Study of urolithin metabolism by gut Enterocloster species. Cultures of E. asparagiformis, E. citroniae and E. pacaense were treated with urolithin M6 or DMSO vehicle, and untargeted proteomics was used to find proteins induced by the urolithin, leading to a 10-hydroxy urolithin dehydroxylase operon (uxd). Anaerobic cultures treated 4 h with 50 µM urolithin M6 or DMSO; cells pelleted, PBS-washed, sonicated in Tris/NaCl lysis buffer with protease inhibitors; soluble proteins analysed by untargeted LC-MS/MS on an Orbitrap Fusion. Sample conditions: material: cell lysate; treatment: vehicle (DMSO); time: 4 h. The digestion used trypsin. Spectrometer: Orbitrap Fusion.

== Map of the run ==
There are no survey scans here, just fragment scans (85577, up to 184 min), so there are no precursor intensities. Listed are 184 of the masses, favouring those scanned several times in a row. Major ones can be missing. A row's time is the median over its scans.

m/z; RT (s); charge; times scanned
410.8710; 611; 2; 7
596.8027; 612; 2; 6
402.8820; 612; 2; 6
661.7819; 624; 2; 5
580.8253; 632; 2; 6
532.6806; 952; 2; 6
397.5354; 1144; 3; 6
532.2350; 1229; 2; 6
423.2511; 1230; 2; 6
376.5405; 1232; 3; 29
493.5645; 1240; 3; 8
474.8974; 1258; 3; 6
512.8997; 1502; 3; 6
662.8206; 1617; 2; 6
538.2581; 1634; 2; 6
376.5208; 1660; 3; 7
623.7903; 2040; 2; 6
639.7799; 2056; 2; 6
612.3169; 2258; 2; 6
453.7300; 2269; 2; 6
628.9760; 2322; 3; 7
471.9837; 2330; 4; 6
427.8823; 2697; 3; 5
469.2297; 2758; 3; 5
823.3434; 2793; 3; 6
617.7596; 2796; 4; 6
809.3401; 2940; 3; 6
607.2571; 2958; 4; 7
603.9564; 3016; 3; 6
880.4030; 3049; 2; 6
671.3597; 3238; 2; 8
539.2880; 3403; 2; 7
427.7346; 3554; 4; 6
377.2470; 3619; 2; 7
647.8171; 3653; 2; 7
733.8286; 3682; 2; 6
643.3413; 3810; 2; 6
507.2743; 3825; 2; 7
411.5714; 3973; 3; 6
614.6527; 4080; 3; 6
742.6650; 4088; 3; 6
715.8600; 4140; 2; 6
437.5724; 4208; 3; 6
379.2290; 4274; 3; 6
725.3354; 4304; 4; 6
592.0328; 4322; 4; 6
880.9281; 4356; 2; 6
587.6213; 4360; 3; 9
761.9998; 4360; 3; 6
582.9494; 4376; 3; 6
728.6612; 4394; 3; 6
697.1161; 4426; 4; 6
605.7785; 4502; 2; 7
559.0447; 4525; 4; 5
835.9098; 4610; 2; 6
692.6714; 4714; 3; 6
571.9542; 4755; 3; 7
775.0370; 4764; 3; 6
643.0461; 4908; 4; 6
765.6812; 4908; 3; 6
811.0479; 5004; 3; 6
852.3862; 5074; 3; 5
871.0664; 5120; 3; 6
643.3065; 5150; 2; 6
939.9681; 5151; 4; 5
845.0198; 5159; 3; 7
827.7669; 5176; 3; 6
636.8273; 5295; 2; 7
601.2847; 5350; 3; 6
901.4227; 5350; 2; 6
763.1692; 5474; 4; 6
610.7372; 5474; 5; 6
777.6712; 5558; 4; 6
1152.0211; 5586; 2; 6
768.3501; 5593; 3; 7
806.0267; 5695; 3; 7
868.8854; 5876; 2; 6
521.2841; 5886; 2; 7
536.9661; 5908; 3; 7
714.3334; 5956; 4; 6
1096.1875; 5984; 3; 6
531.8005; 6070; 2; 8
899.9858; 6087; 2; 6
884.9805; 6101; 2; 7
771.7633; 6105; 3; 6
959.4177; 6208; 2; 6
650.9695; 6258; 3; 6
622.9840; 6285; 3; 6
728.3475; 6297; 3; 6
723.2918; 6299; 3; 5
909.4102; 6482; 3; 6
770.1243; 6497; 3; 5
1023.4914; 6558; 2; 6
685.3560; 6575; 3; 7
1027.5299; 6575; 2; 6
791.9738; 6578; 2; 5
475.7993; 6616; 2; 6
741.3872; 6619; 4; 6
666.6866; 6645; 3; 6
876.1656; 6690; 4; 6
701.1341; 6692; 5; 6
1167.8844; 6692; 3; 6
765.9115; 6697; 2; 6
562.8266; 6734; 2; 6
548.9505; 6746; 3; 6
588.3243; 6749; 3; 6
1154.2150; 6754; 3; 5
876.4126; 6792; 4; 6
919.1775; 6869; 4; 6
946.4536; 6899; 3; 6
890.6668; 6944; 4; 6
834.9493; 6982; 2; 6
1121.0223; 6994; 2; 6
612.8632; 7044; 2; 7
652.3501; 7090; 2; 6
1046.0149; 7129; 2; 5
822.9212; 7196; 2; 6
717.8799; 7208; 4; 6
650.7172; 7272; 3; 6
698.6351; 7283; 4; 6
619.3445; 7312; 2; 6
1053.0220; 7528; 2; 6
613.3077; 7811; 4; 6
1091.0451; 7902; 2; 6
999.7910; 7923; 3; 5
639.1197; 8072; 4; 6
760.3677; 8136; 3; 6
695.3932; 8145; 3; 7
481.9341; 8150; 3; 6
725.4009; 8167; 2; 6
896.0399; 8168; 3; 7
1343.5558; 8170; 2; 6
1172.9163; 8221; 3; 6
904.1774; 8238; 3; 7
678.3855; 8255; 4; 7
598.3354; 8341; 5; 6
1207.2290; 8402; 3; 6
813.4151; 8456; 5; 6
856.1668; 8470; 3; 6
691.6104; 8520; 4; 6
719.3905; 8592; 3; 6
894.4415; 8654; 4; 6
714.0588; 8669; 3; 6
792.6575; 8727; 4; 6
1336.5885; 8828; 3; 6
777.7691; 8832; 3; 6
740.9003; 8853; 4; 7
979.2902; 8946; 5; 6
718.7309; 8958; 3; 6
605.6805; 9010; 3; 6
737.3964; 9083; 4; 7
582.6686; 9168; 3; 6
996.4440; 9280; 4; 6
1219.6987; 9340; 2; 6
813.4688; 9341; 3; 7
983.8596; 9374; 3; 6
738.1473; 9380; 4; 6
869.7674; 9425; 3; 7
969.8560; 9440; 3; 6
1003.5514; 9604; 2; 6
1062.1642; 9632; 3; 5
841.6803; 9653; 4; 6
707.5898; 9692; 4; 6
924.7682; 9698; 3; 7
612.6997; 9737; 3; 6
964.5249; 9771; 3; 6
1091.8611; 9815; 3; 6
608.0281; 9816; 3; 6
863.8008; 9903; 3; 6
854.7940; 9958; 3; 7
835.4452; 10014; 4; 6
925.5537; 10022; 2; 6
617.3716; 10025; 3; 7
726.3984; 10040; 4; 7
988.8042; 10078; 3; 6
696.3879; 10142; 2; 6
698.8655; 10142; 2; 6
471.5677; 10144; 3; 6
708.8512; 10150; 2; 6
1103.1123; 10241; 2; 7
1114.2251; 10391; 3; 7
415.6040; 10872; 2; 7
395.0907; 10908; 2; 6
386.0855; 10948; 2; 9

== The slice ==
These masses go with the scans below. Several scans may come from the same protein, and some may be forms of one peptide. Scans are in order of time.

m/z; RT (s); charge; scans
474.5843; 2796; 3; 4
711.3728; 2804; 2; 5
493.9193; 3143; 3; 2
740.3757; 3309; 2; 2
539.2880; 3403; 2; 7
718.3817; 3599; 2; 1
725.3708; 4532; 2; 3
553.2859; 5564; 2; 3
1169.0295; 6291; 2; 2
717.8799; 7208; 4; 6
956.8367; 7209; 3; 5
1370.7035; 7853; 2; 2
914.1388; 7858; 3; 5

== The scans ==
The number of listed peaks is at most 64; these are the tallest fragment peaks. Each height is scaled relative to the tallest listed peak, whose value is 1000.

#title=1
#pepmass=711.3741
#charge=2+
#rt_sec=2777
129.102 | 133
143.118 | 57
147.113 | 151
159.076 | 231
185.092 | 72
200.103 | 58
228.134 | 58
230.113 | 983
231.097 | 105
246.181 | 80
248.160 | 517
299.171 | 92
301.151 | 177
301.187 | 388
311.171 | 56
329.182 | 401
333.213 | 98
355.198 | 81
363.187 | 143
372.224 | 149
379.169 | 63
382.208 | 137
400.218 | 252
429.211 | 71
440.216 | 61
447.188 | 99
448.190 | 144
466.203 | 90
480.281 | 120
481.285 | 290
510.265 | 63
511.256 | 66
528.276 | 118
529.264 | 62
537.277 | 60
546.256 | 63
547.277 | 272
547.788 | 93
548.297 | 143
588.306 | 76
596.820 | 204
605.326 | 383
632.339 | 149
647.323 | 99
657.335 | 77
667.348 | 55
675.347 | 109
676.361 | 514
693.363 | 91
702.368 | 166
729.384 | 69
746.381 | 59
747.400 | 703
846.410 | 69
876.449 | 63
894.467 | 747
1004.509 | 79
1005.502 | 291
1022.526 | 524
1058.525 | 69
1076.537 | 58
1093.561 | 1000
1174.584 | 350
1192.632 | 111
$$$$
Marked peaks: 147.113 = y1, 248.160 = y2, 363.187 = y3, 605.326 = y6, 676.361 = y7, 747.400 = y8, 894.467 = y9, 1022.526 = y10, 1093.561 = y11, 1192.632 = y12, 596.820 = y12++, 632.339 = y13++, 159.076 = b2, 230.113 = b3, 329.182 = b4, 400.218 = b5, 528.276 = b6, 675.347 = b7, 746.381 = b8, 1174.584 = b13, 129.102 = y1-H2O, 729.384 = y8-H2O, 876.449 = y9-H2O, 1004.509 = y10-H2O, 1005.502 = y10-NH3, 1076.537 = y11-NH3, 311.171 = b4-H2O, 382.208 = b5-H2O, 510.265 = b6-H2O, 511.256 = b6-NH3, 657.335 = b7-H2O, 301.187 = a4, 372.224 = a5, 702.368 = precursor-H2O++, 200.103 = AQ internal, 228.134 = GAV internal, 299.171 = VAQ internal, 301.151 = GKD internal
Best hit: TGAVAQFAAGGKDTK (prob. 99%)
From: Pyruvate:ferredoxin oxidoreductase (nifJ, A0A3E2VL12, Enterocloster citroniae)

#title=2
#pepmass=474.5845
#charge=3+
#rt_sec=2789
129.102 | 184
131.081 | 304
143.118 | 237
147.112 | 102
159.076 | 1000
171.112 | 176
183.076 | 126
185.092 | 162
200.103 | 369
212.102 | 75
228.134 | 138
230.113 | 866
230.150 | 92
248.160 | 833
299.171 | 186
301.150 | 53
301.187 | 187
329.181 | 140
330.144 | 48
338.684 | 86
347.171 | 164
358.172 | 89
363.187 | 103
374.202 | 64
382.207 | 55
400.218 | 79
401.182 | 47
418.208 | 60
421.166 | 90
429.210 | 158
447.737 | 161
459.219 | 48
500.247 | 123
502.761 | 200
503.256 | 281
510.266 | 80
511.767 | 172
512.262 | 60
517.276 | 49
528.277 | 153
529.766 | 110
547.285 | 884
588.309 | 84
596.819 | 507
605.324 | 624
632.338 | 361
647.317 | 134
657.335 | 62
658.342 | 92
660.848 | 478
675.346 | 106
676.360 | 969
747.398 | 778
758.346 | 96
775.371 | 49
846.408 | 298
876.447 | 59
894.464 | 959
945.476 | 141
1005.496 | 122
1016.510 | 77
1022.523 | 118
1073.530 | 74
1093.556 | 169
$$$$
Same neutral mass as scan 1, in a different charge state and at about the same time. Shared peaks include scan 1's y6, y7, y8, y9, y10, y11, y12++ and y13++.
Marked peaks: 147.112 = y1, 248.160 = y2, 363.187 = y3, 605.324 = y6, 676.360 = y7, 338.684 = y7++, 747.398 = y8, 374.202 = y8++, 894.464 = y9, 447.737 = y9++, 1022.523 = y10, 511.767 = y10++, 1093.556 = y11, 547.285 = y11++, 596.819 = y12++, 632.338 = y13++, 660.848 = y14++, 159.076 = b2, 230.113 = b3, 329.181 = b4, 400.218 = b5, 528.277 = b6, 675.346 = b7, 129.102 = y1-H2O, 230.150 = y2-H2O, 1005.496 = y10-NH3, 502.761 = y10-H2O++, 503.256 = y10-NH3++, 212.102 = b3-H2O, 382.207 = b5-H2O, 510.266 = b6-H2O, 657.335 = b7-H2O, 131.081 = a2, 301.187 = a4, 143.118 = AV-CO internal, 171.112 = AV internal, 200.103 = AQ internal, 228.134 = GAV internal, 299.171 = VAQ internal, 301.150 = GKD internal, 347.171 = AQF internal, 358.172 = GGKD internal, 418.208 = AQFA internal
Best hit: TGAVAQFAAGGKDTK (prob. 99%)
From: Pyruvate:ferredoxin oxidoreductase (nifJ, A0A3E2VL12, Enterocloster citroniae)

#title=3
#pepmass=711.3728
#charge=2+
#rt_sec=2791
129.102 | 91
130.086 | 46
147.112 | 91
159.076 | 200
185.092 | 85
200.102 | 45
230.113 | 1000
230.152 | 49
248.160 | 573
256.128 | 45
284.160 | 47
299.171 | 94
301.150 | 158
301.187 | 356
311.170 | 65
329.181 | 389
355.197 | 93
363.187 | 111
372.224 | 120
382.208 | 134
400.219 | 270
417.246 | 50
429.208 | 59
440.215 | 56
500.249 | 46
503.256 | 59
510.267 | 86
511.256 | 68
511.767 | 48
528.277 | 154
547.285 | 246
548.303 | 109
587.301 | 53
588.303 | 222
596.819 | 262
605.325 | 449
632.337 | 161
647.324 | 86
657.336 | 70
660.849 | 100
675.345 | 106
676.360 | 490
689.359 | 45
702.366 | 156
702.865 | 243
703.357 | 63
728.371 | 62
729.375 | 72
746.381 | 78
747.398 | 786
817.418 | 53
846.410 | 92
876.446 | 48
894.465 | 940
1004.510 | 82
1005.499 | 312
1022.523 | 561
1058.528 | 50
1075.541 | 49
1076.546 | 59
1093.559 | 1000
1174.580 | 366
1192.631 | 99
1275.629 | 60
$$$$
The same neutral mass as scan 2, at another charge and at about the same time. Recurring here: that scan's y9, y10, y10++, y11, y11++, y12++, y13++ and y14++.
Marked peaks: 147.112 = y1, 248.160 = y2, 363.187 = y3, 548.303 = y5, 605.325 = y6, 676.360 = y7, 747.398 = y8, 894.465 = y9, 1022.523 = y10, 511.767 = y10++, 1093.559 = y11, 547.285 = y11++, 1192.631 = y12, 596.819 = y12++, 632.337 = y13++, 660.849 = y14++, 159.076 = b2, 230.113 = b3, 329.181 = b4, 400.219 = b5, 528.277 = b6, 675.345 = b7, 746.381 = b8, 817.418 = b9, 1174.580 = b13, 1275.629 = b14, 129.102 = y1-H2O, 130.086 = y1-NH3, 230.152 = y2-H2O, 588.303 = y6-NH3, 1004.510 = y10-H2O, 1005.499 = y10-NH3, 503.256 = y10-NH3++, 1075.541 = y11-H2O, 311.170 = b4-H2O, 382.208 = b5-H2O, 510.267 = b6-H2O, 657.336 = b7-H2O, 728.371 = b8-H2O, 301.187 = a4, 372.224 = a5, 702.366 = precursor-H2O++, 702.865 = precursor-NH3++, 200.102 = AQ internal, 299.171 = VAQ internal, 301.150 = GKD internal, 1076.546 = y11-H2O isotope
Best hit: TGAVAQFAAGGKDTK (prob. 99%)
From: Pyruvate:ferredoxin oxidoreductase (nifJ, A0A3E2VL12, Enterocloster citroniae)

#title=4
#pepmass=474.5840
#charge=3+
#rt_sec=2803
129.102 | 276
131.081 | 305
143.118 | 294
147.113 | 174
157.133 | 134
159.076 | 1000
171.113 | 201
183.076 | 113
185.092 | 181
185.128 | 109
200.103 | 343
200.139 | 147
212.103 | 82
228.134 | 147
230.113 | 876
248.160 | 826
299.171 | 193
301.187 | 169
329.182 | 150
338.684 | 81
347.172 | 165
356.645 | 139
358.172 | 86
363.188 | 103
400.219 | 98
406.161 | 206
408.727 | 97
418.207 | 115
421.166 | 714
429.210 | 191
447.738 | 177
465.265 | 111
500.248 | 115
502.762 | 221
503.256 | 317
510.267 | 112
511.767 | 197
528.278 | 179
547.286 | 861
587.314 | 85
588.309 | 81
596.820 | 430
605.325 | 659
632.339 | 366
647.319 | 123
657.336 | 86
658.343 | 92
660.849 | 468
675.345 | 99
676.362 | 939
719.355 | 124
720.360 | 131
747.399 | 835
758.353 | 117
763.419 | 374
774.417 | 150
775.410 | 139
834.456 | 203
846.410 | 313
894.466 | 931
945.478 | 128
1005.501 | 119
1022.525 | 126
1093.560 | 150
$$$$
Same neutral mass as scan 3, in a different charge state and at about the same time. The peaks in common include scan 3's y9, y10, y10++, y11, y11++, y12++, y13++ and y14++.
Marked peaks: 147.113 = y1, 248.160 = y2, 363.188 = y3, 605.325 = y6, 676.362 = y7, 338.684 = y7++, 747.399 = y8, 894.466 = y9, 447.738 = y9++, 1022.525 = y10, 511.767 = y10++, 1093.560 = y11, 547.286 = y11++, 596.820 = y12++, 632.339 = y13++, 660.849 = y14++, 159.076 = b2, 230.113 = b3, 329.182 = b4, 400.219 = b5, 528.278 = b6, 675.345 = b7, 129.102 = y1-H2O, 587.314 = y6-H2O, 1005.501 = y10-NH3, 502.762 = y10-H2O++, 503.256 = y10-NH3++, 212.103 = b3-H2O, 510.267 = b6-H2O, 657.336 = b7-H2O, 131.081 = a2, 301.187 = a4, 143.118 = AV-CO internal, 171.113 = AV internal, 200.103 = AQ internal, 228.134 = GAV internal, 299.171 = VAQ internal, 347.172 = AQF internal, 358.172 = GGKD internal, 418.207 = AQFA internal
Best hit: TGAVAQFAAGGKDTK (prob. 99%)
From: Pyruvate:ferredoxin oxidoreductase (nifJ, A0A3E2VL12, Enterocloster citroniae)

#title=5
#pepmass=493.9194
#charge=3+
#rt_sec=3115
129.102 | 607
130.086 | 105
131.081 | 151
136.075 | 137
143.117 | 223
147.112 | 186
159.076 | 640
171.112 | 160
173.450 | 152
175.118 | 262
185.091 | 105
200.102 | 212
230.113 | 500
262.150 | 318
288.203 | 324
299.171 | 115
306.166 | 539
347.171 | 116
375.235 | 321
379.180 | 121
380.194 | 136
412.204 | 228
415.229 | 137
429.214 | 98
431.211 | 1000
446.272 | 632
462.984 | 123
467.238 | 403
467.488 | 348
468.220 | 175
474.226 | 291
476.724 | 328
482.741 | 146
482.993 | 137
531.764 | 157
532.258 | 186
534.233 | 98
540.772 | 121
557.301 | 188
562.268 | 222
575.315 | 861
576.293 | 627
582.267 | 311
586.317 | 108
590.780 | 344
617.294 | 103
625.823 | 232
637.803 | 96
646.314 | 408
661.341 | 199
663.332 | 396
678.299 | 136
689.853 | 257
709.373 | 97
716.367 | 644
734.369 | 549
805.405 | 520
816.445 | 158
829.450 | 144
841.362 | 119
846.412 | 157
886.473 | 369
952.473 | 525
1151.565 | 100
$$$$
Marked peaks: 147.112 = y1, 663.332 = y6, 734.369 = y7, 805.405 = y8, 952.473 = y9, 540.772 = y10++, 1151.565 = y11, 576.293 = y11++, 625.823 = y12++, 661.341 = y13++, 689.853 = y14++, 159.076 = b2, 230.113 = b3, 129.102 = y1-H2O, 130.086 = y1-NH3, 532.258 = y4-NH3, 531.764 = y10-H2O++, 131.081 = a2, 200.102 = AAG internal, 299.171 = VAQ internal, 347.171 = AQF internal
Best hit: TGAVAQFAAGGK(cm)DTK (prob. 50%)
From: Pyruvate:ferredoxin oxidoreductase (nifJ, A0A3E2VL12, Enterocloster citroniae), if the peptide is right

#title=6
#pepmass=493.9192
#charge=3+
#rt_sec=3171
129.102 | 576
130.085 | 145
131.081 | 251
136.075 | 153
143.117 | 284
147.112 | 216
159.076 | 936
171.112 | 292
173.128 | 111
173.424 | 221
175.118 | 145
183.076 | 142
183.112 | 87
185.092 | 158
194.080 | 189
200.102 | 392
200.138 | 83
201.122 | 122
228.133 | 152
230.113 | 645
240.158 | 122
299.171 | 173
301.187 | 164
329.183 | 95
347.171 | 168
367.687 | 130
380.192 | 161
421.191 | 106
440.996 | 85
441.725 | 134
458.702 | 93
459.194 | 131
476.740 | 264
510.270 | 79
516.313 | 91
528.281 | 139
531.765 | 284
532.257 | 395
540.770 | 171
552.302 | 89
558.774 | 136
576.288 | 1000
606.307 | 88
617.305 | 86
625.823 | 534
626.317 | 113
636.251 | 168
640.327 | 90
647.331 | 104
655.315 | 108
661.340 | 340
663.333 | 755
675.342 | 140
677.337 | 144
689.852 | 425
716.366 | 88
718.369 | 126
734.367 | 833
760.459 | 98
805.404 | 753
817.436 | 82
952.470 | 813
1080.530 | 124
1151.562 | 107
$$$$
Marked peaks: 147.112 = y1, 606.307 = y5, 663.333 = y6, 734.367 = y7, 367.687 = y7++, 805.404 = y8, 952.470 = y9, 476.740 = y9++, 1080.530 = y10, 540.770 = y10++, 1151.562 = y11, 576.288 = y11++, 625.823 = y12++, 661.340 = y13++, 689.852 = y14++, 159.076 = b2, 230.113 = b3, 329.183 = b4, 528.281 = b6, 675.342 = b7, 129.102 = y1-H2O, 130.085 = y1-NH3, 532.257 = y4-NH3, 716.366 = y7-H2O, 531.765 = y10-H2O++, 617.305 = y12-NH3++, 510.270 = b6-H2O, 131.081 = a2, 301.187 = a4, 143.117 = AV-CO internal, 171.112 = AV internal, 200.102 = AQ internal, 228.133 = GAV internal, 299.171 = VAQ internal, 347.171 = AQF internal
Best hit: TGAVAQFAAGGK(cm)DTK (prob. 50%)
From: Pyruvate:ferredoxin oxidoreductase (nifJ, A0A3E2VL12, Enterocloster citroniae), if the peptide is right

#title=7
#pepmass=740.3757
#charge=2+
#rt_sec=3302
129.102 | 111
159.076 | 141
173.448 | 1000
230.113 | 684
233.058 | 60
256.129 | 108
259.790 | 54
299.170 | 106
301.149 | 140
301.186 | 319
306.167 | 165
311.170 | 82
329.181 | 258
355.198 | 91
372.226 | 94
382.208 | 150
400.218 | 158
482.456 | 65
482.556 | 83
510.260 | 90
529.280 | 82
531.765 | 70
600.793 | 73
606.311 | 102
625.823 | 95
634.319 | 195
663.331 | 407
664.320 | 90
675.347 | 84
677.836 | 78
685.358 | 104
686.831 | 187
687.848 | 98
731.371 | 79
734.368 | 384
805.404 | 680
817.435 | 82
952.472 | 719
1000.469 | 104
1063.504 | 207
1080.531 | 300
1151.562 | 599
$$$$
Marked peaks: 606.311 = y5, 663.331 = y6, 734.368 = y7, 805.404 = y8, 952.472 = y9, 1080.531 = y10, 1151.562 = y11, 625.823 = y12++, 159.076 = b2, 230.113 = b3, 329.181 = b4, 400.218 = b5, 675.347 = b7, 129.102 = y1-H2O, 1063.504 = y10-NH3, 531.765 = y10-H2O++, 311.170 = b4-H2O, 382.208 = b5-H2O, 510.260 = b6-H2O, 301.186 = a4, 372.226 = a5, 731.371 = precursor-H2O++, 299.170 = VAQ internal, 301.149 = GGK(cm) internal
Best hit: TGAVAQFAAGGK(cm)DTK (prob. 25%) / TGAVAQFAAGGKDTK(cm) (prob. 10%)
From: Pyruvate:ferredoxin oxidoreductase (nifJ, A0A3E2VL12, Enterocloster citroniae), if the peptide is right

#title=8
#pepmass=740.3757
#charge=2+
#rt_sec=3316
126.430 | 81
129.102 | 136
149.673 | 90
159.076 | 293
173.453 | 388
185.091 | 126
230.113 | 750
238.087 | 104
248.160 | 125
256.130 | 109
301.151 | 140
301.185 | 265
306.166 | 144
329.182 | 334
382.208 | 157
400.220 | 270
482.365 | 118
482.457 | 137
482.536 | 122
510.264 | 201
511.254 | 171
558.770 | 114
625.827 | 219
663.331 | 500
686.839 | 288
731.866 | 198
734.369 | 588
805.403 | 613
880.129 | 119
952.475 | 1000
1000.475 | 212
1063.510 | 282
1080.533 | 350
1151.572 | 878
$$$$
Against scan 1, this peptide measures about 58.00 Da heavier. Shared peaks include that scan's b2, b3, b4, b5 and y2. Moved by the same mass: that scan's y6 to 663.331, y7 to 734.369, y8 to 805.403, y9 to 952.475, y10 to 1080.533.
Marked peaks: 248.160 = y2, 663.331 = y6, 734.369 = y7, 805.403 = y8, 952.475 = y9, 1080.533 = y10, 1151.572 = y11, 625.827 = y12++, 159.076 = b2, 230.113 = b3, 329.182 = b4, 400.220 = b5, 129.102 = y1-H2O, 1063.510 = y10-NH3, 382.208 = b5-H2O, 510.264 = b6-H2O, 511.254 = b6-NH3, 301.185 = a4, 731.866 = precursor-NH3++, 301.151 = GGK(cm) internal
Best hit: TGAVAQFAAGGK(cm)DTK (prob. 70%)
From: Pyruvate:ferredoxin oxidoreductase (nifJ, A0A3E2VL12, Enterocloster citroniae), if the peptide is right

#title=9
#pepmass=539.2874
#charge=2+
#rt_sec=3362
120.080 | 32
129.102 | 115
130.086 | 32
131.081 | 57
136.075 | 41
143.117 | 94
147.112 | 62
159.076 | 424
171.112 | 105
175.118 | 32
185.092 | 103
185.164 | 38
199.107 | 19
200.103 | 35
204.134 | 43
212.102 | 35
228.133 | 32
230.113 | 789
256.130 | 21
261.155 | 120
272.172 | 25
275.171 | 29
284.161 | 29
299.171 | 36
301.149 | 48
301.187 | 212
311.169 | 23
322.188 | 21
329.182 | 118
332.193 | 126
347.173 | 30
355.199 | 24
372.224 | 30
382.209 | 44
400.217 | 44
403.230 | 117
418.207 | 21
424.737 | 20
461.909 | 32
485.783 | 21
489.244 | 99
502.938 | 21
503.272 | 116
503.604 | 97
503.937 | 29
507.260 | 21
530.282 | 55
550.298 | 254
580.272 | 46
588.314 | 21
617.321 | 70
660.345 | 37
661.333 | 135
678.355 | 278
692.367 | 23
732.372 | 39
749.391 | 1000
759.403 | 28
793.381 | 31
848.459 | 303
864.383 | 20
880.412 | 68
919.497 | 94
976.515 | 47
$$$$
Against scan 4, the neutral mass is about 344.17 Da lighter. Recurring here: scan 4's b2, b3, b4, b5 and y1. Shifted by that mass: scan 4's y6 to 261.155 (y3 here), y7 to 332.193 (y4 here), y8 to 403.230 (y5 here), y9 to 550.298 (y6 here), y10 to 678.355 (y7 here).
Marked peaks: 147.112 = y1, 204.134 = y2, 261.155 = y3, 332.193 = y4, 403.230 = y5, 550.298 = y6, 678.355 = y7, 749.391 = y8, 848.459 = y9, 424.737 = y9++, 919.497 = y10, 976.515 = y11, 159.076 = b2, 230.113 = b3, 329.182 = b4, 400.217 = b5, 129.102 = y1-H2O, 130.086 = y1-NH3, 661.333 = y7-NH3, 732.372 = y8-NH3, 212.102 = b3-H2O, 311.169 = b4-H2O, 382.209 = b5-H2O, 131.081 = a2, 301.187 = a4, 372.224 = a5, 530.282 = precursor-H2O++, 143.117 = AV-CO internal, 171.112 = AV internal, 200.103 = AQ internal, 228.133 = GAV internal, 299.171 = VAQ internal, 347.173 = AQF internal, 418.207 = AQFA internal, 120.080 = imm(F)
Best hit: TGAVAQFAAGGK (prob. 99%)
From: Pyruvate:ferredoxin oxidoreductase (nifJ, A0A3E2VL12, Enterocloster citroniae)

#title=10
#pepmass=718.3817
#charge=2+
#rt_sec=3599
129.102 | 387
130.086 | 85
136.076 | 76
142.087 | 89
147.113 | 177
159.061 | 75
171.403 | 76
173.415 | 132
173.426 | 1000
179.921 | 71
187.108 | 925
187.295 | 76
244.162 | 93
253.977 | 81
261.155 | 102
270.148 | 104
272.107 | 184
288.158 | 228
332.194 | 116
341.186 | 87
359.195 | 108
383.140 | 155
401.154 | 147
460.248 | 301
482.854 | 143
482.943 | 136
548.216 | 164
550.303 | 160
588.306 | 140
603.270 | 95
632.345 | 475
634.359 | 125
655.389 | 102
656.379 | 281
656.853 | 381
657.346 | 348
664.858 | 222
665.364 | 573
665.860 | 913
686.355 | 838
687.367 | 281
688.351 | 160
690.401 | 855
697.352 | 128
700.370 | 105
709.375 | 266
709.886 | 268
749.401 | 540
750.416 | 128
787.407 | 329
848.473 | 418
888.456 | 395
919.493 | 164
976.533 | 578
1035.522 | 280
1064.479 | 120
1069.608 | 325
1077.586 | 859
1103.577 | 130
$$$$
Compared with scan 9, the neutral mass is about 358.19 Da heavier. Recurring here: that scan's y1, y3, y4, y6, y8, y9, y10 and y11. Moved by the same mass: that scan's b3 to 588.306 (b6 here), b4 to 687.367 (b7 here).
Marked peaks: 147.113 = y1, 261.155 = y3, 332.194 = y4, 550.303 = y6, 749.401 = y8, 848.473 = y9, 919.493 = y10, 976.533 = y11, 1077.586 = y12, 632.345 = y13++, 359.195 = b3, 460.248 = b4, 588.306 = b6, 687.367 = b7, 129.102 = y1-H2O, 130.086 = y1-NH3, 187.108 = y2-NH3, 341.186 = b3-H2O, 709.375 = precursor-H2O++, 709.886 = precursor-NH3++
Best hit: ATK(cm)TGAVAQFAAGGK (prob. 75%)
From: Pyruvate:ferredoxin oxidoreductase (nifJ, A0A3E2VL12, Enterocloster citroniae), if the peptide is right

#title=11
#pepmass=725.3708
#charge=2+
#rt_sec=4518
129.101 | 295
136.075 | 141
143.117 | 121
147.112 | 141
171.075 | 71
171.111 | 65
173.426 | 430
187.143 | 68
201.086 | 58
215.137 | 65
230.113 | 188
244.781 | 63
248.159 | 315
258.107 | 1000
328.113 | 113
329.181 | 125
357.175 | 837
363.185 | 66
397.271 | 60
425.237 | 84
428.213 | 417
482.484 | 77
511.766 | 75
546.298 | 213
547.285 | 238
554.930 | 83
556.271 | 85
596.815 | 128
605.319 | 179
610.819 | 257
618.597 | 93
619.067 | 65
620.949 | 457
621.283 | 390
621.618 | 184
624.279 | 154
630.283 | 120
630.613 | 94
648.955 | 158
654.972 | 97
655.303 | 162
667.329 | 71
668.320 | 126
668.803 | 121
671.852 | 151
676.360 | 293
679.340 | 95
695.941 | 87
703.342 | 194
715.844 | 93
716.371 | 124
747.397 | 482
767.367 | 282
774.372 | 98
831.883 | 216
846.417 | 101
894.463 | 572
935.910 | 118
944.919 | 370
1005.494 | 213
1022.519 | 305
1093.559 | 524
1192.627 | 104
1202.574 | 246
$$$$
Compared with scan 1, the neutral mass is about 27.99 Da heavier. Recurring here: that scan's y6, y7, y8, y9, y10, y11, y12 and y12++. Shifted by that mass: scan 1's b3 to 258.107, b4 to 357.175, b5 to 428.213, b6 to 556.271, b7 to 703.342.
Marked peaks: 147.112 = y1, 248.159 = y2, 363.185 = y3, 605.319 = y6, 676.360 = y7, 747.397 = y8, 894.463 = y9, 1022.519 = y10, 511.766 = y10++, 1093.559 = y11, 547.285 = y11++, 1192.627 = y12, 596.815 = y12++, 258.107 = b3, 357.175 = b4, 428.213 = b5, 556.271 = b6, 703.342 = b7, 774.372 = b8, 1202.574 = b13, 129.101 = y1-H2O, 1005.494 = y10-NH3, 230.113 = a3, 329.181 = a4, 143.117 = AV-CO internal, 171.111 = AV internal
Best hit: (fo)-TGAVAQFAAGGKDTK (prob. 85%)
From: Pyruvate:ferredoxin oxidoreductase (nifJ, A0A3E2VL12, Enterocloster citroniae)

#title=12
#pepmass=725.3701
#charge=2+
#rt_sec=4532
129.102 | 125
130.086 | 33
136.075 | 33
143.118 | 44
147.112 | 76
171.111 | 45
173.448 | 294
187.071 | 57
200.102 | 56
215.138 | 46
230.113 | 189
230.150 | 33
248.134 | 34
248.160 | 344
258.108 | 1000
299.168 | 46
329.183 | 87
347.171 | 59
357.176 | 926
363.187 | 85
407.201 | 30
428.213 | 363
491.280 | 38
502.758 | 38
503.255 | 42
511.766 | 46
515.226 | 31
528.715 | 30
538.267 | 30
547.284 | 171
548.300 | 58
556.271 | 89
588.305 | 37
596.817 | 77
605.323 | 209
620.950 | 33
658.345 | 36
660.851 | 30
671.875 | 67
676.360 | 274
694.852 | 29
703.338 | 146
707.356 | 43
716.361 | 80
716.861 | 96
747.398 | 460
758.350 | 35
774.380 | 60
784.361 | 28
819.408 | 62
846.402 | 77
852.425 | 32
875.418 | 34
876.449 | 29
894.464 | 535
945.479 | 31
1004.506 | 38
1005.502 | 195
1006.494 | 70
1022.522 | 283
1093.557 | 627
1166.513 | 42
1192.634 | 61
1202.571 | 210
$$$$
Same precursor as scan 11 and at about the same time. Recurring here: that scan's y8, y9, y10, y10++, y11, y11++, y12 and y12++.
Marked peaks: 147.112 = y1, 248.160 = y2, 363.187 = y3, 491.280 = y4, 548.300 = y5, 605.323 = y6, 676.360 = y7, 747.398 = y8, 894.464 = y9, 1022.522 = y10, 511.766 = y10++, 1093.557 = y11, 547.284 = y11++, 1192.634 = y12, 596.817 = y12++, 660.851 = y14++, 187.071 = b2, 258.108 = b3, 357.176 = b4, 428.213 = b5, 556.271 = b6, 703.338 = b7, 774.380 = b8, 1202.571 = b13, 129.102 = y1-H2O, 130.086 = y1-NH3, 230.150 = y2-H2O, 658.345 = y7-H2O, 876.449 = y9-H2O, 1004.506 = y10-H2O, 1005.502 = y10-NH3, 502.758 = y10-H2O++, 503.255 = y10-NH3++, 230.113 = a3, 329.183 = a4, 716.361 = precursor-H2O++, 716.861 = precursor-NH3++, 143.118 = AV-CO internal, 171.111 = AV internal, 200.102 = AQ internal, 299.168 = VAQ internal, 347.171 = AQF internal
Best hit: (fo)-TGAVAQFAAGGKDTK (prob. 90%)
From: Pyruvate:ferredoxin oxidoreductase (nifJ, A0A3E2VL12, Enterocloster citroniae)

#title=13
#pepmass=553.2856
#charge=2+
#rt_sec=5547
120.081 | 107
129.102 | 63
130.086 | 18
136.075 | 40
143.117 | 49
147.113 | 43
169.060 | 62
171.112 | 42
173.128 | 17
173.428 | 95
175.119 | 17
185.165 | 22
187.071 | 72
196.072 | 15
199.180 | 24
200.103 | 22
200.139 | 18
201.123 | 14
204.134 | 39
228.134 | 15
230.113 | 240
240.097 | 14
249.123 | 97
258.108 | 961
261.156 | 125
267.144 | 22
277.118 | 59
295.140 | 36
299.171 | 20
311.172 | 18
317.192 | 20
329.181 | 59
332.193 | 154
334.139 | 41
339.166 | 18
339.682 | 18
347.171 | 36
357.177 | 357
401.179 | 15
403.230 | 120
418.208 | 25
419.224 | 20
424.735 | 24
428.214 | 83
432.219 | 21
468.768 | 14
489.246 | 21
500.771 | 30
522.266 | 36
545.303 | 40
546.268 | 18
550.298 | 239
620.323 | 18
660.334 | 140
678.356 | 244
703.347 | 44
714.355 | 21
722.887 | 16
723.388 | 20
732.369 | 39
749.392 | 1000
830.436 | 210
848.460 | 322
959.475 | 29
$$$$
Against scan 9, the neutral mass is about 28.00 Da heavier. Shared peaks include scan 9's y3, y4, y5, y6, y7, y8, y9 and y9++. Shifted by that mass: scan 9's b2 to 187.071, b3 to 258.108, b4 to 357.177, b5 to 428.214.
Marked peaks: 147.113 = y1, 204.134 = y2, 261.156 = y3, 332.193 = y4, 403.230 = y5, 550.298 = y6, 678.356 = y7, 339.682 = y7++, 749.392 = y8, 848.460 = y9, 424.735 = y9++, 187.071 = b2, 258.108 = b3, 357.177 = b4, 428.214 = b5, 703.347 = b7, 129.102 = y1-H2O, 130.086 = y1-NH3, 732.369 = y8-NH3, 169.060 = b2-H2O, 240.097 = b3-H2O, 339.166 = b4-H2O, 230.113 = a3, 329.181 = a4, 143.117 = AV-CO internal, 171.112 = AV internal, 200.103 = AQ internal, 228.134 = GAV internal, 299.171 = VAQ internal, 347.171 = AQF internal, 418.208 = AQFA internal, 120.081 = imm(F)
Best hit: (fo)-TGAVAQFAAGGK (prob. 85%)
From: Pyruvate:ferredoxin oxidoreductase (nifJ, A0A3E2VL12, Enterocloster citroniae)

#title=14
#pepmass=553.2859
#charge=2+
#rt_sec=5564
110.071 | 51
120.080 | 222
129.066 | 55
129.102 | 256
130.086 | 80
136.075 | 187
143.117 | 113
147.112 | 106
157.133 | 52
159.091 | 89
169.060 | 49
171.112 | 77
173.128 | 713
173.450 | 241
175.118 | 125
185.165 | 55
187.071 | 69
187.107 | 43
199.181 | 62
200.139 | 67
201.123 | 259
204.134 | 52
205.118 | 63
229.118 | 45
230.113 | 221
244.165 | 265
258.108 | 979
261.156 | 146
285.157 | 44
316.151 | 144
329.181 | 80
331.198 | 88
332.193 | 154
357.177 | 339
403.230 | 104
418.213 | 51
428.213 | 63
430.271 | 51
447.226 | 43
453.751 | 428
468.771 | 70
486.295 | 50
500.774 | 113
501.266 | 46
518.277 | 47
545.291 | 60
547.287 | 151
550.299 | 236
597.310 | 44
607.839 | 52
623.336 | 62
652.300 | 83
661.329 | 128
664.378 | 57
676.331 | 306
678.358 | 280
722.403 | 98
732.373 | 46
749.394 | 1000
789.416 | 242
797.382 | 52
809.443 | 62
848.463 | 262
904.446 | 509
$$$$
Same precursor as scan 13 and at about the same time. Shared peaks include that scan's y2, y3, y4, y5, y6, y7, y8 and y9.
Marked peaks: 147.112 = y1, 204.134 = y2, 261.156 = y3, 332.193 = y4, 403.230 = y5, 550.299 = y6, 678.358 = y7, 749.394 = y8, 848.463 = y9, 187.071 = b2, 258.108 = b3, 357.177 = b4, 428.213 = b5, 129.102 = y1-H2O, 130.086 = y1-NH3, 187.107 = y2-NH3, 661.329 = y7-NH3, 732.373 = y8-NH3, 169.060 = b2-H2O, 230.113 = a3, 329.181 = a4, 129.066 = GA internal, 143.117 = AV-CO internal, 171.112 = AV internal, 120.080 = imm(F)
Best hit: (fo)-TGAVAQFAAGGK (prob. 85%)
From: Pyruvate:ferredoxin oxidoreductase (nifJ, A0A3E2VL12, Enterocloster citroniae)

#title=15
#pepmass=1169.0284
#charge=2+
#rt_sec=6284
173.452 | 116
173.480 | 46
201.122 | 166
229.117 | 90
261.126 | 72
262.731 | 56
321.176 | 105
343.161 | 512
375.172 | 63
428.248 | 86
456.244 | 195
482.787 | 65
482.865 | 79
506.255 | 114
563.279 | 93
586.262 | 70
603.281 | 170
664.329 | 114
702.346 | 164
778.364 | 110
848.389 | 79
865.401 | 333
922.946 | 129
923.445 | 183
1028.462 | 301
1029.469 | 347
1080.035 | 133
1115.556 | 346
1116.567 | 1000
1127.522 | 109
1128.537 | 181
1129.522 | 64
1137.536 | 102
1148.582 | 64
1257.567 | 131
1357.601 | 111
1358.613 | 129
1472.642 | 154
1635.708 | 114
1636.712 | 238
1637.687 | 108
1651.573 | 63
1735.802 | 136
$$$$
Marked peaks: 321.176 = y3, 506.255 = y5, 563.279 = y6, 664.329 = y7, 778.364 = y8, 1028.462 = y10, 1127.522 = y11, 1357.601 = y13, 1635.708 = y15, 229.117 = b2, 343.161 = b3, 456.244 = b4, 603.281 = b5, 702.346 = b6, 865.401 = b7, 1472.642 = b12, 586.262 = b5-NH3, 848.389 = b7-NH3, 201.122 = a2, 428.248 = a4, 261.126 = IM(ox) internal, 1029.469 = y10 isotope, 1358.613 = y13 isotope
Best hit: DINIM(ox)VYDTEVYSNTGGQSSK (prob. 99%)
From: Pyruvate:ferredoxin oxidoreductase (nifJ, A0A3E2VL12, Enterocloster citroniae)

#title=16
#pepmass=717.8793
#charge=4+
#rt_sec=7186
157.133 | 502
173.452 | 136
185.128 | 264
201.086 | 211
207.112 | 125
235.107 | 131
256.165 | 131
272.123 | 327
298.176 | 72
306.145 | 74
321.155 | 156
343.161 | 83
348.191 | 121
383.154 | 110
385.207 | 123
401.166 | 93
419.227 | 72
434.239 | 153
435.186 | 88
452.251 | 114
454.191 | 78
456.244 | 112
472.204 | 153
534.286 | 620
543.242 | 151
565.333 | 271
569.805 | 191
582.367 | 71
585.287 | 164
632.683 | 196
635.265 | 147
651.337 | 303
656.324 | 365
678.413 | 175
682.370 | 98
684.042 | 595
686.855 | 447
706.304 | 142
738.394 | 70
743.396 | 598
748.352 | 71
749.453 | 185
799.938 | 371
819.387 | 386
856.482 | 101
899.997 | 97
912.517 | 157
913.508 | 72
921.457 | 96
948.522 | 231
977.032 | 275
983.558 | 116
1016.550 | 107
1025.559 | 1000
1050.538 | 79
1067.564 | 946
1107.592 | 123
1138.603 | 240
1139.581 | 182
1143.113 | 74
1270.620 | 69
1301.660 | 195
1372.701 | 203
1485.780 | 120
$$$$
Marked peaks: 582.367 = y5, 1067.564 = y9, 534.286 = y9++, 1138.603 = y10, 569.805 = y10++, 1301.660 = y11, 651.337 = y11++, 1372.701 = y12, 686.855 = y12++, 1485.780 = y13, 743.396 = y13++, 799.938 = y14++, 856.482 = y15++, 899.997 = y16++, 948.522 = y17++, 632.683 = y17+++, 977.032 = y18++, 1025.559 = y19++, 684.042 = y19+++, 738.394 = y20+++, 185.128 = b2, 256.165 = b3, 385.207 = b4, 456.244 = b5, 585.287 = b6, 656.324 = b7, 819.387 = b8, 1270.620 = b13, 1050.538 = y9-NH3, 1016.550 = y19-H2O++, 157.133 = a2, 201.086 = AE internal, 207.112 = AY-CO internal, 235.107 = AY internal, 272.123 = AEA internal, 298.176 = PSL internal, 306.145 = AYA internal, 348.191 = IAY internal, 401.166 = AEAE internal, 419.227 = IAYA internal, 435.186 = AEAY internal, 452.251 = PGPSL internal, 565.333 = PGPSLI internal
Best hit: AIAEAEAYPGPSLIIAYAPC[+58.0055]INHGIKK (prob. 90%)
From: Pyruvate:ferredoxin oxidoreductase (nifJ, A0A3E2VL12, Enterocloster citroniae)

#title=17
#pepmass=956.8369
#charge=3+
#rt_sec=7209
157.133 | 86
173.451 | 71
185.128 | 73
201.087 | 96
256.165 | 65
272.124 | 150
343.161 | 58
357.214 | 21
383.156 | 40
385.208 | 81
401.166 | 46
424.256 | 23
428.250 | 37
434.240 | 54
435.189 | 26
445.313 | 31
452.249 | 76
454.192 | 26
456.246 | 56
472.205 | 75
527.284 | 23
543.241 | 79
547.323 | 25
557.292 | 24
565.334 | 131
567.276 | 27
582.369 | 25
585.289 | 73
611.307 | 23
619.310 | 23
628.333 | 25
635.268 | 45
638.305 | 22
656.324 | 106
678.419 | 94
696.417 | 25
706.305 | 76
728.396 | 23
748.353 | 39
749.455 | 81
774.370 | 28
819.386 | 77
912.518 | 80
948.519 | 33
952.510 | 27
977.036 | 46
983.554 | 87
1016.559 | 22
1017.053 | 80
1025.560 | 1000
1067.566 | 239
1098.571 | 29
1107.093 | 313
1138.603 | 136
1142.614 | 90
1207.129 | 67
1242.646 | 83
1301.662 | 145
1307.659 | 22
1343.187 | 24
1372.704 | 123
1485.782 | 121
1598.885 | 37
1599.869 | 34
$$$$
Same neutral mass as scan 16, in a different charge state and at about the same time. The peaks in common include scan 16's y9, y10, y11, y12, y13, y17++, y18++ and y19++.
Marked peaks: 445.313 = y4, 582.369 = y5, 696.417 = y6, 1067.566 = y9, 1138.603 = y10, 1301.662 = y11, 1372.704 = y12, 1485.782 = y13, 1598.885 = y14, 948.519 = y17++, 977.036 = y18++, 1025.560 = y19++, 1107.093 = y20++, 1142.614 = y21++, 1207.129 = y22++, 1242.646 = y23++, 185.128 = b2, 256.165 = b3, 385.208 = b4, 456.246 = b5, 585.289 = b6, 656.324 = b7, 819.386 = b8, 1016.559 = y19-H2O++, 1017.053 = y19-NH3++, 1098.571 = y20-NH3++, 567.276 = b6-H2O, 638.305 = b7-H2O, 157.133 = a2, 357.214 = a4, 428.250 = a5, 557.292 = a6, 628.333 = a7, 201.087 = AE internal, 272.124 = AEA internal, 401.166 = AEAE internal, 435.189 = AEAY internal, 452.249 = PGPSL internal, 565.334 = PGPSLI internal
Best hit: AIAEAEAYPGPSLIIAYAPC[+58.0055]INHGIKK (prob. 90%)
From: Pyruvate:ferredoxin oxidoreductase (nifJ, A0A3E2VL12, Enterocloster citroniae)

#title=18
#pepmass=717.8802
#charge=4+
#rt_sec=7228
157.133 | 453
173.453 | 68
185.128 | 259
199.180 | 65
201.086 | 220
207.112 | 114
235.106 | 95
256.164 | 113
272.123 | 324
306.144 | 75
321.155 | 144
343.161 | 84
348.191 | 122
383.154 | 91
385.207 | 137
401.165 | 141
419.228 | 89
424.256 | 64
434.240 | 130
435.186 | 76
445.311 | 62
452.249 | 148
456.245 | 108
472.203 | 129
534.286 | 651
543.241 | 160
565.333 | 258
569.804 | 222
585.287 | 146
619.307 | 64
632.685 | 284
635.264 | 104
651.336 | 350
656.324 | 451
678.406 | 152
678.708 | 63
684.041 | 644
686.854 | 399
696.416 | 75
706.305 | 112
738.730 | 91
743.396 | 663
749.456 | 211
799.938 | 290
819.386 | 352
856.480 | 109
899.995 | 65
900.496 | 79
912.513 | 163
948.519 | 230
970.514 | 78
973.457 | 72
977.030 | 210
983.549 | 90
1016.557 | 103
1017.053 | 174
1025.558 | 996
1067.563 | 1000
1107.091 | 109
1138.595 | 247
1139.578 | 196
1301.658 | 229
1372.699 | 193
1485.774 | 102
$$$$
The same neutral mass as scan 17, at another charge and at about the same time. Recurring here: scan 17's y10, y11, y12, y13, y17++, y18++, y19++ and y20++.
Marked peaks: 445.311 = y4, 696.416 = y6, 970.514 = y8, 1067.563 = y9, 534.286 = y9++, 1138.595 = y10, 569.804 = y10++, 1301.658 = y11, 651.336 = y11++, 1372.699 = y12, 686.854 = y12++, 1485.774 = y13, 743.396 = y13++, 799.938 = y14++, 856.480 = y15++, 899.995 = y16++, 948.519 = y17++, 632.685 = y17+++, 977.030 = y18++, 1025.558 = y19++, 684.041 = y19+++, 1107.091 = y20++, 185.128 = b2, 256.164 = b3, 385.207 = b4, 456.245 = b5, 585.287 = b6, 656.324 = b7, 819.386 = b8, 973.457 = b10, 1016.557 = y19-H2O++, 1017.053 = y19-NH3++, 157.133 = a2, 201.086 = AE internal, 207.112 = AY-CO internal, 235.106 = AY internal, 272.123 = AEA internal, 306.144 = AYA internal, 348.191 = IAY internal, 401.165 = AEAE internal, 419.228 = IAYA internal, 435.186 = AEAY internal, 452.249 = PGPSL internal, 565.333 = PGPSLI internal, 900.496 = y16++ isotope
Best hit: AIAEAEAYPGPSLIIAYAPC[+58.0055]INHGIKK (prob. 90%)
From: Pyruvate:ferredoxin oxidoreductase (nifJ, A0A3E2VL12, Enterocloster citroniae)

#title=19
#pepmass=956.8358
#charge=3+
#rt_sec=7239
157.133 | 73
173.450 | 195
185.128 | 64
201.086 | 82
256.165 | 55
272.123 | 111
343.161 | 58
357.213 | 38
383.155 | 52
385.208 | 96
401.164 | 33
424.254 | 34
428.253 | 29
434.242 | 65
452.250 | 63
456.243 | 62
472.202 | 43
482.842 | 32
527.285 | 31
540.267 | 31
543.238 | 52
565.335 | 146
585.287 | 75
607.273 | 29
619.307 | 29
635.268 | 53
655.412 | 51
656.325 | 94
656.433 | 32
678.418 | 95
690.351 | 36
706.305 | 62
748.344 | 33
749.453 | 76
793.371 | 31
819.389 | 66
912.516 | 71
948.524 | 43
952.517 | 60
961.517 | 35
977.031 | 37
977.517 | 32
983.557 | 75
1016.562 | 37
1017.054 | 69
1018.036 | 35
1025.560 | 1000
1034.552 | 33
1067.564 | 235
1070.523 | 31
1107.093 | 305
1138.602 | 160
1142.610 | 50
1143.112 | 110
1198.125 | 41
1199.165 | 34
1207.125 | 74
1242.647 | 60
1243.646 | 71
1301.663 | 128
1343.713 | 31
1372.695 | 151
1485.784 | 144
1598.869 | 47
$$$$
Same neutral mass as scan 16, at another charge. Recurring here: scan 16's y9, y10, y11, y12, y13, y17++, y18++ and y19++.
Marked peaks: 1067.564 = y9, 1138.602 = y10, 1301.663 = y11, 1372.695 = y12, 1485.784 = y13, 1598.869 = y14, 948.524 = y17++, 977.031 = y18++, 1025.560 = y19++, 1107.093 = y20++, 1142.610 = y21++, 1207.125 = y22++, 1242.647 = y23++, 185.128 = b2, 256.165 = b3, 385.208 = b4, 456.243 = b5, 585.287 = b6, 656.325 = b7, 819.389 = b8, 1070.523 = b11, 1016.562 = y19-H2O++, 1017.054 = y19-NH3++, 1198.125 = y22-H2O++, 157.133 = a2, 357.213 = a4, 428.253 = a5, 201.086 = AE internal, 272.123 = AEA internal, 401.164 = AEAE internal, 452.250 = PGPSL internal, 565.335 = PGPSLI internal, 1143.112 = y21++ isotope
Best hit: AIAEAEAYPGPSLIIAYAPC[+58.0055]INHGIKK (prob. 90%)
From: Pyruvate:ferredoxin oxidoreductase (nifJ, A0A3E2VL12, Enterocloster citroniae)

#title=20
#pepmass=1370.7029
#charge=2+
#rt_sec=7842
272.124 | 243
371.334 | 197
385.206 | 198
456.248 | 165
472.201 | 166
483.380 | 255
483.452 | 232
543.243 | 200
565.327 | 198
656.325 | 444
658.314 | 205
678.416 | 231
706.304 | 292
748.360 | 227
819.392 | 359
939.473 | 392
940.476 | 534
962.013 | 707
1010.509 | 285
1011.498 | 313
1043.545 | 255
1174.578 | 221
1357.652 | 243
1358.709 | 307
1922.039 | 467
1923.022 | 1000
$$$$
Relative to scan 19, this peptide measures about 128.09 Da lighter. Shared peaks include scan 19's b4, b5, b7 and b8. Shifted by that mass: scan 19's y9 to 939.473 (y8 here), y10 to 1010.509 (y9 here).
Marked peaks: 939.473 = y8, 1010.509 = y9, 1922.039 = y18, 385.206 = b4, 456.248 = b5, 656.325 = b7, 819.392 = b8, 272.124 = AEA internal
Best hit: AIAEAEAYPGPSLIIAYAPC[+58.0055]INHGIK (prob. 60%)
From: Pyruvate:ferredoxin oxidoreductase (nifJ, A0A3E2VL12, Enterocloster citroniae), if the peptide is right

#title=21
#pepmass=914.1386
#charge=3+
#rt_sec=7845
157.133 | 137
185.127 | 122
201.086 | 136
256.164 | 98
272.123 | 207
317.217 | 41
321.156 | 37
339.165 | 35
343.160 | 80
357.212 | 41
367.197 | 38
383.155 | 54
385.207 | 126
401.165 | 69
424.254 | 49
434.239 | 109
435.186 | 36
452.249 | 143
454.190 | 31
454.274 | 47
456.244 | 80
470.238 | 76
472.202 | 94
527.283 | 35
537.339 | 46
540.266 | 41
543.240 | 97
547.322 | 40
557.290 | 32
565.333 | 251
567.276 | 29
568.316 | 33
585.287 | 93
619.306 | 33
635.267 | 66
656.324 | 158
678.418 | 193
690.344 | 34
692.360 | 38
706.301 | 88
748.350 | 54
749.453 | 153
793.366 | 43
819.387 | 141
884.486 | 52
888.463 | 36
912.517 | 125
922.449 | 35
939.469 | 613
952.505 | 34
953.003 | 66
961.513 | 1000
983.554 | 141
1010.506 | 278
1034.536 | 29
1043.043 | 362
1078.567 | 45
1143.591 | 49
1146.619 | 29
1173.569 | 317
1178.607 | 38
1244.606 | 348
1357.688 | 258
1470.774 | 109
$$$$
Relative to scan 19, the neutral mass is about 128.09 Da lighter. Recurring here: scan 19's b2, b3, b4, b5, b6, b7 and b8. Shifted by that mass: scan 19's y9 to 939.469 (y8 here), y10 to 1010.506 (y9 here), y11 to 1173.569 (y10 here), y12 to 1244.606 (y11 here), y13 to 1357.688 (y12 here).
Marked peaks: 317.217 = y3, 454.274 = y4, 568.316 = y5, 939.469 = y8, 470.238 = y8++, 1010.506 = y9, 1173.569 = y10, 1244.606 = y11, 1357.688 = y12, 1470.774 = y13, 961.513 = y18++, 1043.043 = y19++, 1078.567 = y20++, 1178.607 = y22++, 185.127 = b2, 256.164 = b3, 385.207 = b4, 456.244 = b5, 585.287 = b6, 656.324 = b7, 819.387 = b8, 922.449 = y8-NH3, 952.505 = y18-H2O++, 953.003 = y18-NH3++, 1034.536 = y19-NH3++, 367.197 = b4-H2O, 567.276 = b6-H2O, 157.133 = a2, 357.212 = a4, 557.290 = a6, 201.086 = AE internal, 272.123 = AEA internal, 339.165 = PGPS internal, 401.165 = AEAE internal, 435.186 = AEAY internal, 452.249 = PGPSL internal, 565.333 = PGPSLI internal
Best hit: AIAEAEAYPGPSLIIAYAPC[+58.0055]INHGIK (prob. 90%)
From: Pyruvate:ferredoxin oxidoreductase (nifJ, A0A3E2VL12, Enterocloster citroniae)

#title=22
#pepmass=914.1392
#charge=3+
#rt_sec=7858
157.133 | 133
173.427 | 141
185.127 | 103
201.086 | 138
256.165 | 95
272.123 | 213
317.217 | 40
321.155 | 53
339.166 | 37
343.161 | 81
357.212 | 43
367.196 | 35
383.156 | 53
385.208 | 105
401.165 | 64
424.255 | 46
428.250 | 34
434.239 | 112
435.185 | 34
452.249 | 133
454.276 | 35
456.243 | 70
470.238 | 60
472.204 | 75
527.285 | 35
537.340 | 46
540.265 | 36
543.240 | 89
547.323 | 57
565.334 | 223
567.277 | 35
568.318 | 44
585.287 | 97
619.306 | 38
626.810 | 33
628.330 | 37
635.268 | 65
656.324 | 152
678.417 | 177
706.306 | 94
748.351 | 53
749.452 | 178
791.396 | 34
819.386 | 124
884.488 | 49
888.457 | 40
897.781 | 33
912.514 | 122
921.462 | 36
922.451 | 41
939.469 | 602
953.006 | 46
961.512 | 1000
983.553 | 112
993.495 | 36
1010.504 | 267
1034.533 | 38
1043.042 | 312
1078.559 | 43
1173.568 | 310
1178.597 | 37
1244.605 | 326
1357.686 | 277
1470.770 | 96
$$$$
The same precursor as scan 21 and at about the same time. The peaks in common include that scan's y10, y11, y12, y13, y18++, y19++, y20++ and y22++.
Marked peaks: 317.217 = y3, 454.276 = y4, 568.318 = y5, 939.469 = y8, 470.238 = y8++, 1010.504 = y9, 1173.568 = y10, 1244.605 = y11, 1357.686 = y12, 1470.770 = y13, 961.512 = y18++, 1043.042 = y19++, 1078.559 = y20++, 1178.597 = y22++, 185.127 = b2, 256.165 = b3, 385.208 = b4, 456.243 = b5, 585.287 = b6, 656.324 = b7, 819.386 = b8, 953.006 = y18-NH3++, 1034.533 = y19-NH3++, 367.196 = b4-H2O, 567.277 = b6-H2O, 157.133 = a2, 357.212 = a4, 428.250 = a5, 628.330 = a7, 791.396 = a8, 201.086 = AE internal, 272.123 = AEA internal, 339.166 = PGPS internal, 401.165 = AEAE internal, 435.185 = AEAY internal, 452.249 = PGPSL internal, 565.334 = PGPSLI internal
Best hit: AIAEAEAYPGPSLIIAYAPC[+58.0055]INHGIK (prob. 90%)
From: Pyruvate:ferredoxin oxidoreductase (nifJ, A0A3E2VL12, Enterocloster citroniae)

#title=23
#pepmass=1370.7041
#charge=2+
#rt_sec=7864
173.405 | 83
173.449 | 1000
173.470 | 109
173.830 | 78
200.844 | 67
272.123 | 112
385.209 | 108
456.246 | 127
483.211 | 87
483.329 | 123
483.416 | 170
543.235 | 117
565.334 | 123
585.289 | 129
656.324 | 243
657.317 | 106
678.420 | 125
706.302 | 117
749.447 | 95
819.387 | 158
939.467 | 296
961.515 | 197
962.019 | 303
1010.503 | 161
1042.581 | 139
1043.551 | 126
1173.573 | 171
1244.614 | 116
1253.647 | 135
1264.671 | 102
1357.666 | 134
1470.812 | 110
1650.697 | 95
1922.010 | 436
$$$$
Same neutral mass as scan 21, at another charge and at about the same time. Shared peaks include scan 21's b6, b7, b8, y8, y9, y10, y11 and y18++.
Marked peaks: 939.467 = y8, 1010.503 = y9, 1173.573 = y10, 1244.614 = y11, 1922.010 = y18, 961.515 = y18++, 385.209 = b4, 456.246 = b5, 585.289 = b6, 656.324 = b7, 819.387 = b8, 272.123 = AEA internal, 565.334 = PGPSLI internal, 962.019 = y18++ isotope
Best hit: AIAEAEAYPGPSLIIAYAPC[+58.0055]INHGIK (prob. 90%)
From: Pyruvate:ferredoxin oxidoreductase (nifJ, A0A3E2VL12, Enterocloster citroniae)

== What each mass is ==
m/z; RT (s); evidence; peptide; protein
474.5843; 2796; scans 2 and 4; TGAVAQFAAGGKDTK; nifJ
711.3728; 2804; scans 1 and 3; TGAVAQFAAGGKDTK; nifJ
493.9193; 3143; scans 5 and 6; TGAVAQFAAGGK(cm)DTK (only a guess); nifJ, if the peptide is right
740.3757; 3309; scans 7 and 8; TGAVAQFAAGGK(cm)DTK (uncertain); nifJ, if the peptide is right
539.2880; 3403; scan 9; TGAVAQFAAGGK; nifJ
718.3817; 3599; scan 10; ATK(cm)TGAVAQFAAGGK (uncertain); nifJ, if the peptide is right
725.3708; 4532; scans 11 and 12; (fo)-TGAVAQFAAGGKDTK; nifJ
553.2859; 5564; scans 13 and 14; (fo)-TGAVAQFAAGGK; nifJ
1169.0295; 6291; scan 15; DINIM(ox)VYDTEVYSNTGGQSSK; nifJ
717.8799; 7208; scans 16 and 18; AIAEAEAYPGPSLIIAYAPC[+58.0055]INHGIKK; nifJ
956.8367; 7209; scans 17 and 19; AIAEAEAYPGPSLIIAYAPC[+58.0055]INHGIKK; nifJ
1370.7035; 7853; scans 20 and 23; AIAEAEAYPGPSLIIAYAPC[+58.0055]INHGIK; nifJ
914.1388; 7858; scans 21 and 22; AIAEAEAYPGPSLIIAYAPC[+58.0055]INHGIK; nifJ

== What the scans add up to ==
- Scans 1, 2, 3, 4, 9, 11, 12, 13, 14, 15, 16, 17, 18, 19, 21, 22 and 23: 5 peptides of Pyruvate:ferredoxin oxidoreductase (nifJ, A0A3E2VL12, Enterocloster citroniae). These scans cover residues 991-1011, 1015-1029 and 1060-1086 of its 1178 residues. Scans 5, 6, 7, 8, 10 and 20 may belong here too.